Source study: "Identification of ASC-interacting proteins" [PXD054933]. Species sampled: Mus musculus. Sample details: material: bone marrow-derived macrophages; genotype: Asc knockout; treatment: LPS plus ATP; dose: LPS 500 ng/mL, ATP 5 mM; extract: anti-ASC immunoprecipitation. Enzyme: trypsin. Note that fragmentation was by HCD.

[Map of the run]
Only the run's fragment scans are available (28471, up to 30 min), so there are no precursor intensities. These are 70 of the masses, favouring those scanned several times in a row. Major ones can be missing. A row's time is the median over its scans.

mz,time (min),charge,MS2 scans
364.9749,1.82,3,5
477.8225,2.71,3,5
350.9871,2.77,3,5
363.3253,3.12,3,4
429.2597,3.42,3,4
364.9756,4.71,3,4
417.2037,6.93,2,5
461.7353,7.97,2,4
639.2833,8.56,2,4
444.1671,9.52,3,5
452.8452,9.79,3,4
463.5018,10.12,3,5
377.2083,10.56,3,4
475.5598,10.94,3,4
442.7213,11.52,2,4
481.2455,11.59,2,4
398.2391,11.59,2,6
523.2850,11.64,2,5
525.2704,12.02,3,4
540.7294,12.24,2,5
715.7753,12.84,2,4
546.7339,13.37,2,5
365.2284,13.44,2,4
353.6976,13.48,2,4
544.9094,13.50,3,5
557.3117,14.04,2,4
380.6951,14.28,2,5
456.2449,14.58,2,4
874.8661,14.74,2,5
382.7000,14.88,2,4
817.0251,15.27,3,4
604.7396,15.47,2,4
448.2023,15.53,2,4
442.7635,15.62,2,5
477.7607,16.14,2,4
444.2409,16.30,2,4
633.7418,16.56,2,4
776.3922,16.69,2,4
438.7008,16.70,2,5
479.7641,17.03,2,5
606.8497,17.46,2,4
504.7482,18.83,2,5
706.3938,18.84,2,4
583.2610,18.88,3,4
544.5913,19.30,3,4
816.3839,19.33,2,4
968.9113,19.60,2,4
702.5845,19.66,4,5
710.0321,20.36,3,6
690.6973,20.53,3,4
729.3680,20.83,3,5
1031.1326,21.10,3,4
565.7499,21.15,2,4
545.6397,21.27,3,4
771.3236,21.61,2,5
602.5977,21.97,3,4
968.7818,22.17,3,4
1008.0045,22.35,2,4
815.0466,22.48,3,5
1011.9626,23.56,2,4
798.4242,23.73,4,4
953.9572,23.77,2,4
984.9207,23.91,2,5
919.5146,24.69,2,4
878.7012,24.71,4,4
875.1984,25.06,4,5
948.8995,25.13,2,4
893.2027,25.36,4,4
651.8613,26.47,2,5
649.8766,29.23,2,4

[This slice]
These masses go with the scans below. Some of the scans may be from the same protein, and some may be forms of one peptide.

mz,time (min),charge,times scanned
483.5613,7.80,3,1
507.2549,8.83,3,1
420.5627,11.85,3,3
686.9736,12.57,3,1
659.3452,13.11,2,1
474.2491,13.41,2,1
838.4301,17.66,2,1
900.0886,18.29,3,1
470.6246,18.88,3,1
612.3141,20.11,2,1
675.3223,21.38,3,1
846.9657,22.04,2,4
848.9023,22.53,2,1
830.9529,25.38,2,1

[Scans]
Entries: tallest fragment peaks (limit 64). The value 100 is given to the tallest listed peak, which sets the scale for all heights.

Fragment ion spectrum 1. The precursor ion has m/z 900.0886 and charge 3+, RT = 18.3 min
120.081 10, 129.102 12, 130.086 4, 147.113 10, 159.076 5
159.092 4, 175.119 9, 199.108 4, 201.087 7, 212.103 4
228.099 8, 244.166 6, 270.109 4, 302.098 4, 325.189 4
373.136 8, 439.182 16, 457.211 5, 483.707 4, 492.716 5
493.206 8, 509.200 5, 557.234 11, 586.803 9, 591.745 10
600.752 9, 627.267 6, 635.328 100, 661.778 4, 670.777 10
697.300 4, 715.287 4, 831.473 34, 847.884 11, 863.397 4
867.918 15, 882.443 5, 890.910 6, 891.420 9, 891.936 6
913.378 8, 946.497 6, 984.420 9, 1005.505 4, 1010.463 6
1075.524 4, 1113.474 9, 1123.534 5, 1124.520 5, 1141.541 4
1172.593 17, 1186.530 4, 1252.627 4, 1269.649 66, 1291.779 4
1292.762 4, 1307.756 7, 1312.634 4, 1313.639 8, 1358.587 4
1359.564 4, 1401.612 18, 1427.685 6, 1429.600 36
What each peak is: {"147.11": "y1+", "831.47": "y7+", "946.50": "y8+", "1172.59": "y10+", "586.80": "y10++", "1269.65": "y11+", "635.33": "y11++", "457.21": "b5+", "715.29": "b7+", "913.38": "b9+", "984.42": "b10+", "492.72": "b10++", "1113.47": "b11+", "557.23": "b11++", "600.75": "b12++", "1429.60": "b15+", "129.10": "y1-H2O+", "130.09": "y1-NH3+", "1252.63": "y11-NH3+", "483.71": "b10-H2O++", "591.75": "b12-H2O++", "627.27": "b13-H2O++", "670.78": "b14-H2O++", "1401.61": "a15+", "159.08": "int SA", "199.11": "int PT", "201.09": "int AE", "212.10": "int PN", "439.18": "int PPED", "120.08": "Imm-F"}
Best match: AGDGRPC[+58.0055]PTAESASAPPEDPNVNFLK
Chance of being right: 90%
Source protein: Sequestosome-1 (Sqstm1, Q64337)

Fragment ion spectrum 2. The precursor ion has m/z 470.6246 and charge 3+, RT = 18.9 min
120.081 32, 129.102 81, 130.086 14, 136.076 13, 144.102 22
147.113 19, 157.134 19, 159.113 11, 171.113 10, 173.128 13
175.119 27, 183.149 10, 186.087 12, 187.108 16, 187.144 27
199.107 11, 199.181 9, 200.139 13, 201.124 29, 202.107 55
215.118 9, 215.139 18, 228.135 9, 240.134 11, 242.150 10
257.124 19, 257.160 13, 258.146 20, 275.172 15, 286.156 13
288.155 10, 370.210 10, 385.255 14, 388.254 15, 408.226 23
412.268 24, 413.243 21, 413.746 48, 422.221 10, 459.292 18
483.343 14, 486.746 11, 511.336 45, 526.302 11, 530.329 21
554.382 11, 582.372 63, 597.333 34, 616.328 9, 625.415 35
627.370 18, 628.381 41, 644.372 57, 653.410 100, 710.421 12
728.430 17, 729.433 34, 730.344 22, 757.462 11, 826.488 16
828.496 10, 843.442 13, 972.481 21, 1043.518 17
What each peak is: {"147.11": "y1+", "275.17": "y2+", "388.25": "y3+", "459.29": "y4+", "530.33": "y5+", "644.37": "y6+", "757.46": "y7+", "828.50": "y8+", "412.27": "b4+", "511.34": "b5+", "582.37": "b6+", "653.41": "b7+", "129.10": "y1-H2O+", "130.09": "y1-NH3+", "257.16": "y2-H2O+", "258.15": "y2-NH3+", "483.34": "a5+", "625.42": "a7+", "242.15": "int AAV", "257.12": "int NAA", "370.21": "int AAIN"}
Best match: RLAAVAAINAAIQK
Chance of being right: 99%
Source protein: Ras GTPase-activating-like protein IQGAP1 (Iqgap1, Q9JKF1)

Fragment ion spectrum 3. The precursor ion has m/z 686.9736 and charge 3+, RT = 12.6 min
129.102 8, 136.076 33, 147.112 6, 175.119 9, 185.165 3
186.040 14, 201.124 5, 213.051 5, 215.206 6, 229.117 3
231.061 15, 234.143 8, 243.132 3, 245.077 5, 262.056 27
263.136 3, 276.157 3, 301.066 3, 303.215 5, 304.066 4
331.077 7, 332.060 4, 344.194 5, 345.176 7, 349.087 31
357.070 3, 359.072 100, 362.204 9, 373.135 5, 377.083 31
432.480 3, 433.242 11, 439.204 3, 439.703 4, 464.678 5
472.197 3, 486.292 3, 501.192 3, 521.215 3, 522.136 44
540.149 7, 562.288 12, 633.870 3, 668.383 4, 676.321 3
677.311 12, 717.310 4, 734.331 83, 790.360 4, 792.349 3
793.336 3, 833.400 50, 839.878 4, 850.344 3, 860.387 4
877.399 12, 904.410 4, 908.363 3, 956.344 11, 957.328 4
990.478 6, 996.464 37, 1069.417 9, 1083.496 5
What each peak is: {"147.11": "y1+", "303.22": "y2+", "676.32": "y5+", "790.36": "y6+", "877.40": "y7+", "439.20": "y7++", "990.48": "y8+", "956.34": "b8+", "1069.42": "b9+", "129.10": "y1-H2O+", "860.39": "y7-NH3+", "439.70": "y7++ 13C"}
Best match: C[+58.0055]GQEEHDVLLSNEEDRK
Chance of being right: 90%
Source protein: Testin (Tes, Q921W7)

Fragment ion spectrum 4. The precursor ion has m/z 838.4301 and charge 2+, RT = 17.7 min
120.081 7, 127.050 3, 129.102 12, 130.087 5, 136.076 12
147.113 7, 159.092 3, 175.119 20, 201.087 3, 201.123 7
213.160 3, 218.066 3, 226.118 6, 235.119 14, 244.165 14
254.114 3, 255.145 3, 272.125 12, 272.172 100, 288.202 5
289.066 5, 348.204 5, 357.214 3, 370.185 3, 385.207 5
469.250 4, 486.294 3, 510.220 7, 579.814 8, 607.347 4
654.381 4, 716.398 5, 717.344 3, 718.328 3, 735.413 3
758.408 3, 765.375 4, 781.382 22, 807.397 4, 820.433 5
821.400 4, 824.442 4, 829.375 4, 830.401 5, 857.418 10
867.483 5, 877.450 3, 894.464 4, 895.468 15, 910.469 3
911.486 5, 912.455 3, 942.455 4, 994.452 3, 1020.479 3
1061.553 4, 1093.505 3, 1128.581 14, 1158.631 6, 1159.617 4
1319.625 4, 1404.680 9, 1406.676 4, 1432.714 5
What each peak is: {"175.12": "y1+", "272.17": "y2+", "781.38": "y7+", "894.46": "y8+", "1128.58": "y10+", "201.09": "b2+", "272.13": "b3+", "385.21": "b4+", "895.47": "b8+", "1404.68": "b13+", "255.15": "y2-NH3+", "254.11": "b3-H2O+", "877.45": "b8-H2O+", "357.21": "a4+", "235.12": "int PH", "348.20": "int PHL", "510.22": "int PPEAD", "136.08": "Imm-Y"}
Best match: EAALYPHLPPEADPR
Chance of being right: 99%
Source protein: Sequestosome-1 (Sqstm1, Q64337)

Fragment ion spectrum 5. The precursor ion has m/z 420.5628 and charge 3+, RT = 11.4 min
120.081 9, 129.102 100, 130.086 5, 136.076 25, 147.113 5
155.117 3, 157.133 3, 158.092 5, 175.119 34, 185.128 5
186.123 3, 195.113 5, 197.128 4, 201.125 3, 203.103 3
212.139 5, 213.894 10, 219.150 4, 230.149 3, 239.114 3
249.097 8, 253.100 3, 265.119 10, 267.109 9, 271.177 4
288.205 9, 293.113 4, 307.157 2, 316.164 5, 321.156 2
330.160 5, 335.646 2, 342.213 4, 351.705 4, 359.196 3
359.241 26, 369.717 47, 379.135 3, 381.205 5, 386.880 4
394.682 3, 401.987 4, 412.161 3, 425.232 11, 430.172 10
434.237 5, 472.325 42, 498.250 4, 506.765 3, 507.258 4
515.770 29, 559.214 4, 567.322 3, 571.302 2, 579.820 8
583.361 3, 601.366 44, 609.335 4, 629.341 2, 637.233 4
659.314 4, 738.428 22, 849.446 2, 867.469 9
What each peak is: {"175.12": "y1+", "288.21": "y2+", "359.24": "y3+", "472.33": "y4+", "601.37": "y5+", "738.43": "y6+", "369.72": "y6++", "867.47": "y7+", "434.24": "y7++", "515.77": "y8++", "579.82": "y9++", "386.88": "y9+++", "230.15": "b2+", "659.31": "b5+", "330.16": "b5++", "394.68": "b6++", "158.09": "y1-NH3+", "271.18": "y2-NH3+", "342.21": "y3-NH3+", "583.36": "y5-H2O+", "425.23": "y7-H2O++", "506.77": "y8-H2O++", "507.26": "y8-NH3++", "571.30": "y9-NH3++", "212.14": "b2-H2O+", "321.16": "b5-H2O++", "157.13": "int LA-CO", "185.13": "int LA", "239.11": "int EH-CO", "249.10": "int EH-H2O", "265.12": "int YE-CO", "267.11": "int EH", "293.11": "int YE", "412.16": "int YEH-H2O", "430.17": "int YEH", "559.21": "int YEHE", "136.08": "Imm-Y"}
Best match: TKYEHELALR
Chance of being right: 99%
Source protein: Keratin, type I cytoskeletal 16 (KRT16, P08779, Homo sapiens) (or a close relative), a common contaminant

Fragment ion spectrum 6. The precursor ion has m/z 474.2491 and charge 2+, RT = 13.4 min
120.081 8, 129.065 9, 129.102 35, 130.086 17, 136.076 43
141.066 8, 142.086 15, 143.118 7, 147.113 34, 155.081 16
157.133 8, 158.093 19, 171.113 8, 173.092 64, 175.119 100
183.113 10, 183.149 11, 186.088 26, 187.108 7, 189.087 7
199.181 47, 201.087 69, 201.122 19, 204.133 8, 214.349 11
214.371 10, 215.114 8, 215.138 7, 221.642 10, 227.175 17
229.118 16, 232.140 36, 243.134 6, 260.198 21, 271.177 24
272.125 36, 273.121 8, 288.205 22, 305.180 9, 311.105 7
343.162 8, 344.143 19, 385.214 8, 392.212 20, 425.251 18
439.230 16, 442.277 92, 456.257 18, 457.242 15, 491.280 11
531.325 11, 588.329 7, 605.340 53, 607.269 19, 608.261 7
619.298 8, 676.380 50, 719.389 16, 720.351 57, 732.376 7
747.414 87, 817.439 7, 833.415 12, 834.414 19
What each peak is: none made
Best match: none found

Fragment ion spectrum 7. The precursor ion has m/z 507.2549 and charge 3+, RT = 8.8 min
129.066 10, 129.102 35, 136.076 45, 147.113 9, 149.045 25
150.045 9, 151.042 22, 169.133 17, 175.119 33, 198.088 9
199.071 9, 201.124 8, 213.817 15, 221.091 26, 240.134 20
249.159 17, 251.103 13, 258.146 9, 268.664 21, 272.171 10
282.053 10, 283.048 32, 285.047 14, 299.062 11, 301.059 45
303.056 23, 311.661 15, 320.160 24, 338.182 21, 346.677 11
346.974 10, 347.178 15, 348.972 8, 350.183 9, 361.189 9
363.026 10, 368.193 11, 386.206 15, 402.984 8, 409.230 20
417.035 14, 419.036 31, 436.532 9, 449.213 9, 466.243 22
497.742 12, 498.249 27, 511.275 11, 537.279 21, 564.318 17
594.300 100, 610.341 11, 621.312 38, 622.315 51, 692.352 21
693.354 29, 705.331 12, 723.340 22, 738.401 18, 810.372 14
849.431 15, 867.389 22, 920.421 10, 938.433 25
What each peak is: {"175.12": "y1+", "338.18": "y2+", "466.24": "y3+", "537.28": "y4+", "594.30": "y5+", "723.34": "y6+", "810.37": "y7+", "867.39": "y8+", "938.43": "y9+", "258.15": "b2+", "386.21": "b3+", "449.21": "y3-NH3+", "705.33": "y6-H2O+", "920.42": "y9-H2O+", "240.13": "b2-H2O+", "368.19": "b3-H2O+", "564.32": "b5-H2O+", "693.35": "b7-NH3+", "347.18": "b7-NH3++", "136.08": "Imm-Y"}
Best match: EKQPVAGSEGAQYR
Chance of being right: 99%
Source protein: Testin (Tes, Q921W7)

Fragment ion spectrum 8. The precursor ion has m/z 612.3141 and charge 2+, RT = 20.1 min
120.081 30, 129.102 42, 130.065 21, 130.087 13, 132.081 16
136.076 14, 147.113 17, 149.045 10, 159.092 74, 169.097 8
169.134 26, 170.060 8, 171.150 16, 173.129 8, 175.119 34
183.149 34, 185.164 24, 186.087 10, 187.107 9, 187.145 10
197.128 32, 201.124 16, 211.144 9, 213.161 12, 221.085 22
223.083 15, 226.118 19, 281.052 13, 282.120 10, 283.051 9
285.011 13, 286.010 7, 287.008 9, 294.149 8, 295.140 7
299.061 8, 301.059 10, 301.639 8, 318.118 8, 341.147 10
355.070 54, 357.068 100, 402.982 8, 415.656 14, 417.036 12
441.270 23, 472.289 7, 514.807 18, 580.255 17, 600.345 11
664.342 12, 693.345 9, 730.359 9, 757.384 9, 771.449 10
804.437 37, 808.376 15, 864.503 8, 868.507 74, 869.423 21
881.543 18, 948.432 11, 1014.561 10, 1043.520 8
What each peak is: none made
Best match: unassigned

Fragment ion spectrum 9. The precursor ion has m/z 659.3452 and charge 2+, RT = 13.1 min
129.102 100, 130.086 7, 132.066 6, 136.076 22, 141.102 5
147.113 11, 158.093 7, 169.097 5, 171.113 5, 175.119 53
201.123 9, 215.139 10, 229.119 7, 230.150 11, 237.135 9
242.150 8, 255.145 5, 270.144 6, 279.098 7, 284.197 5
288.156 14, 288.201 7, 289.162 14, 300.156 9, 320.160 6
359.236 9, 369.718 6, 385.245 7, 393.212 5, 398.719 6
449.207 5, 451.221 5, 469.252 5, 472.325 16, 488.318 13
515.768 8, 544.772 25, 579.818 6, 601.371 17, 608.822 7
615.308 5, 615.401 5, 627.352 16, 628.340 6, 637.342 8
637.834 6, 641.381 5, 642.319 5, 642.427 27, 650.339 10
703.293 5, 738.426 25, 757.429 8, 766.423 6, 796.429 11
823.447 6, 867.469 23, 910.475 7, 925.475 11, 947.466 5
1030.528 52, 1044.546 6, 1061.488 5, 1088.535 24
Compared with scan 5, this peptide measures about 58.01 Da heavier. The peaks in common include scan 5's y2+, y3+, y4+, y5+, y6+, y6++, y7+ and y8++. Shifted by that mass, divided by the ion's charge: that scan's b2+ to 288.16, y9++ to 608.82.
What each peak is: {"175.12": "y1+", "288.20": "y2+", "359.24": "y3+", "472.33": "y4+", "601.37": "y5+", "738.43": "y6+", "369.72": "y6++", "867.47": "y7+", "1030.53": "y8+", "515.77": "y8++", "608.82": "y9++", "288.16": "b2+", "451.22": "b3+", "158.09": "y1-NH3+", "270.14": "b2-H2O+", "650.34": "precursor-H2O++", "136.08": "Imm-Y"}
Best match: TK[Carboxymethyl]YEHELALR
Chance of being right: 70%
Source protein: Keratin, type I cytoskeletal 16 (KRT16, P08779, Homo sapiens) (or a close relative), a common contaminant, if the peptide is right

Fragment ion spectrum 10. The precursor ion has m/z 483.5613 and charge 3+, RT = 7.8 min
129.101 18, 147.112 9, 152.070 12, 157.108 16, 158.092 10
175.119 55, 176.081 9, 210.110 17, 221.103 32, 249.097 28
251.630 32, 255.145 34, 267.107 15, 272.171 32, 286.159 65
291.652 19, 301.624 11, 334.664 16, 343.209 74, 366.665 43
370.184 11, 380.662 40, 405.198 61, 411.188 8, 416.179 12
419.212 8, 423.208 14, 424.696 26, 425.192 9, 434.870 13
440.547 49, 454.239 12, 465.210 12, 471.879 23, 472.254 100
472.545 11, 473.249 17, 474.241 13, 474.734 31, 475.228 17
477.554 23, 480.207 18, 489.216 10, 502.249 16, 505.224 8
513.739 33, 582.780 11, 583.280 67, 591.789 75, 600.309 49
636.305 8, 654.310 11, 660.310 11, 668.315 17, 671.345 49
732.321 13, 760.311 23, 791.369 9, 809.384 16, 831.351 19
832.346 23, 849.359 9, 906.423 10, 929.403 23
What each peak is: {"175.12": "y1+", "272.17": "y2+", "343.21": "y3+", "472.25": "y4+", "600.31": "y5+", "671.35": "y6+", "832.35": "y7+", "929.40": "y8+", "465.21": "y8++", "513.74": "y9++", "591.79": "y10++", "660.31": "y11++", "440.55": "y11+++", "267.11": "b2+", "423.21": "b3+", "849.36": "b7+", "425.19": "b7++", "489.22": "b8++", "157.11": "y1-H2O+", "158.09": "y1-NH3+", "255.15": "y2-NH3+", "454.24": "y4-H2O+", "583.28": "y5-NH3+", "291.65": "y5-H2O++", "654.31": "y6-NH3+", "505.22": "y9-NH3++", "582.78": "y10-H2O++", "249.10": "b2-H2O+", "405.20": "b3-H2O+", "502.25": "b4-H2O+", "251.63": "b4-H2O++", "760.31": "b6-H2O+", "380.66": "b6-H2O++", "831.35": "b7-H2O+", "416.18": "b7-H2O++", "480.21": "b8-H2O++", "477.55": "precursor-H2O+++"}
Best match: EHRPPC[+58.0055]AQEAPR
Chance of being right: 90%
Source protein: Sequestosome-1 (Sqstm1, Q64337)

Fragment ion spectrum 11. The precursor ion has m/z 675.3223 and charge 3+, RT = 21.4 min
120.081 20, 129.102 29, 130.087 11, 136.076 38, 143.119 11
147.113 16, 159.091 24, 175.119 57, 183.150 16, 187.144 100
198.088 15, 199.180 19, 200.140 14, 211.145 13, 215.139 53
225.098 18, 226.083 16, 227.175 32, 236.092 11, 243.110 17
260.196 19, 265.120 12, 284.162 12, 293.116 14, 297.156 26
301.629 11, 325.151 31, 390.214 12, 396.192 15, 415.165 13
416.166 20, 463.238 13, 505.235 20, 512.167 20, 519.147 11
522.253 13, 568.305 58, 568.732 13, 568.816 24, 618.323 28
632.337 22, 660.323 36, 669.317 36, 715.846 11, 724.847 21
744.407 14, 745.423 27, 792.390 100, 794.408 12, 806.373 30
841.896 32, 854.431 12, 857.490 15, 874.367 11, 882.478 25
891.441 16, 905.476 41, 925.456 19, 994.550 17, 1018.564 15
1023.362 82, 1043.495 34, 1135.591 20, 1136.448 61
What each peak is: {"175.12": "y1+", "632.34": "y5+", "745.42": "y6+", "882.48": "y7+", "1043.50": "y8+", "522.25": "y8++", "660.32": "y10++", "724.85": "y11++", "806.37": "y12++", "841.90": "y13++", "891.44": "y14++", "243.11": "b2+", "715.85": "y11-H2O++", "225.10": "b2-H2O+", "226.08": "b2-NH3+", "325.15": "b3-NH3+", "396.19": "b4-NH3+", "669.32": "precursor-H2O+++", "136.08": "Imm-Y"}
Best match: QNVAYEYLC[+58.0055]HLEEAKR
Chance of being right: 90%
Source protein: Ras GTPase-activating-like protein IQGAP1 (Iqgap1, Q9JKF1)

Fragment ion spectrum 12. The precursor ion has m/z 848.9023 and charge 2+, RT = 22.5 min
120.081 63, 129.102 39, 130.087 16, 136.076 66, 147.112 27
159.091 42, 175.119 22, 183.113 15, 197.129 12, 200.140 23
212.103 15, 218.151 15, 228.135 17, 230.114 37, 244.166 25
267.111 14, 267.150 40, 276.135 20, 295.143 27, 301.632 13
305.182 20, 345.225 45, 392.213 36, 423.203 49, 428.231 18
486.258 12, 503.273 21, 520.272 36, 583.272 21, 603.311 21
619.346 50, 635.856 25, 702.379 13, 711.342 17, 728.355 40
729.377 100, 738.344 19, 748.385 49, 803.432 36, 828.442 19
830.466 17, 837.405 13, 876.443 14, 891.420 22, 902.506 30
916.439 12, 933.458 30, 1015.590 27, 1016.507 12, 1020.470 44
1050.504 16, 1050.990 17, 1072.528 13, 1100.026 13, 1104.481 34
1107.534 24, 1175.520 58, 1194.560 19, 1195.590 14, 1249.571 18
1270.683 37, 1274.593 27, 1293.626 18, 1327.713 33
What each peak is: {"147.11": "y1+", "503.27": "y4+", "729.38": "y6+", "828.44": "y7+", "1104.48": "y9+", "1175.52": "y10+", "1274.59": "y11+", "295.14": "b2+", "423.20": "b3+", "129.10": "y1-H2O+", "130.09": "y1-NH3+", "486.26": "y4-NH3+", "267.15": "a2+", "583.27": "int PELQD", "120.08": "Imm-F"}
Best match: FFQVAC[+58.0055]DVPELQDK
Chance of being right: 90%
Source protein: Ras GTPase-activating-like protein IQGAP1 (Iqgap1, Q9JKF1)

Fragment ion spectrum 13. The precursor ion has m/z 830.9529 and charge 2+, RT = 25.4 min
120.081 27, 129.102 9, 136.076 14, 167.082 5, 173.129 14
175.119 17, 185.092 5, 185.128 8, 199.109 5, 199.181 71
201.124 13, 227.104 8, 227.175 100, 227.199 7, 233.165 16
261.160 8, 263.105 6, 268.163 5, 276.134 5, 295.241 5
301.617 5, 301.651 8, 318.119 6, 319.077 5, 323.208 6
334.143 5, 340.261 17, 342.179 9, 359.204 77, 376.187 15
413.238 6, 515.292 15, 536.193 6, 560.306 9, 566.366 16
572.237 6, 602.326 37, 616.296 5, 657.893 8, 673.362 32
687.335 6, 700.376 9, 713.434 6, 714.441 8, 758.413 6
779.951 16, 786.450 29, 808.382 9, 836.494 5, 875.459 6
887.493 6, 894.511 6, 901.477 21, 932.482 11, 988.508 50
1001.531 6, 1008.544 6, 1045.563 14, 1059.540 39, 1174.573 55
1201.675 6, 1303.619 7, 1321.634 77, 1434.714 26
What each peak is: none made
Best match: unidentified

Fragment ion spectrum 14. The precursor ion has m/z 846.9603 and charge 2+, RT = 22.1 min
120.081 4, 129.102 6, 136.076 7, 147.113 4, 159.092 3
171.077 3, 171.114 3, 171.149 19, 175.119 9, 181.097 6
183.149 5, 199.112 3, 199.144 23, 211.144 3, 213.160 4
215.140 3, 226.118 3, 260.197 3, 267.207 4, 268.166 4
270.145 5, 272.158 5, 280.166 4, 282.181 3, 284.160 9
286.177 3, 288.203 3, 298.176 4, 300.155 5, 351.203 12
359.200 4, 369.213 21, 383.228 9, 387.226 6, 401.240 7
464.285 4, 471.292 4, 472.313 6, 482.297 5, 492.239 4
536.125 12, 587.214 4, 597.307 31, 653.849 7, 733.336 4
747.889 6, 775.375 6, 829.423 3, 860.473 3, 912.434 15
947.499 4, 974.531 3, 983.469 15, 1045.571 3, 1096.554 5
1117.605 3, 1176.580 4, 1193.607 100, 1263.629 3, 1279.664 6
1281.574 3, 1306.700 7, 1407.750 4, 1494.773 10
What each peak is: {"175.12": "y1+", "288.20": "y2+", "983.47": "y7+", "492.24": "y7++", "1096.55": "y8+", "1193.61": "y9+", "597.31": "y9++", "1306.70": "y10+", "653.85": "y10++", "1407.75": "y11+", "1494.77": "y12+", "747.89": "y12++", "199.14": "b2+", "286.18": "b3+", "387.23": "b4+", "1176.58": "y9-NH3+", "268.17": "b3-H2O+", "369.21": "b4-H2O+", "482.30": "b5-H2O+", "171.15": "a2+", "183.15": "int LP-CO", "211.14": "int LP", "215.14": "int TL", "401.24": "int VSTL", "159.09": "Imm-W"}
Best match: VVSTLPIT[Formyl]HQDWLR
Chance of being right: 85%

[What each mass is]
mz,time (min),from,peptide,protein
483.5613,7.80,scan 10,EHRPPC[+58.0055]AQEAPR,Sqstm1
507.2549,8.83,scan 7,EKQPVAGSEGAQYR,Tes
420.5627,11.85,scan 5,TKYEHELALR,"KRT16 of Homo sapiens (or a close relative), a contaminant"
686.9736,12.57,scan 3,C[+58.0055]GQEEHDVLLSNEEDRK,Tes
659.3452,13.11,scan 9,TK[Carboxymethyl]YEHELALR (uncertain),"KRT16 of Homo sapiens (or a close relative), a contaminant, if the peptide is right"
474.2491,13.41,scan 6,unlabelled,-
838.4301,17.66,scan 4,EAALYPHLPPEADPR,Sqstm1
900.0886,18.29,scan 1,AGDGRPC[+58.0055]PTAESASAPPEDPNVNFLK,Sqstm1
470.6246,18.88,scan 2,RLAAVAAINAAIQK,Iqgap1
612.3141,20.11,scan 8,unlabelled,-
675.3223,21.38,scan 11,QNVAYEYLC[+58.0055]HLEEAKR,Iqgap1
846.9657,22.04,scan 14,VVSTLPIT[Formyl]HQDWLR,-
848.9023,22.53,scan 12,FFQVAC[+58.0055]DVPELQDK,Iqgap1
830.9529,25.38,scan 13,unlabelled,-

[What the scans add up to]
- Scans 1, 4 and 10: 3 peptides of Sequestosome-1 (Sqstm1, Q64337). These scans cover residues 108-119, 213-238 and 381-395 of its 442 residues.
- Scans 2, 11 and 12: 3 peptides of Ras GTPase-activating-like protein IQGAP1 (Iqgap1, Q9JKF1). These scans cover residues 37-52, 388-401 and 1265-1278 of its 1657 residues.
- Scans 3 and 7: 2 peptides of Testin (Tes, Q921W7). These scans cover residues 46-62 and 133-146 of its 419 residues.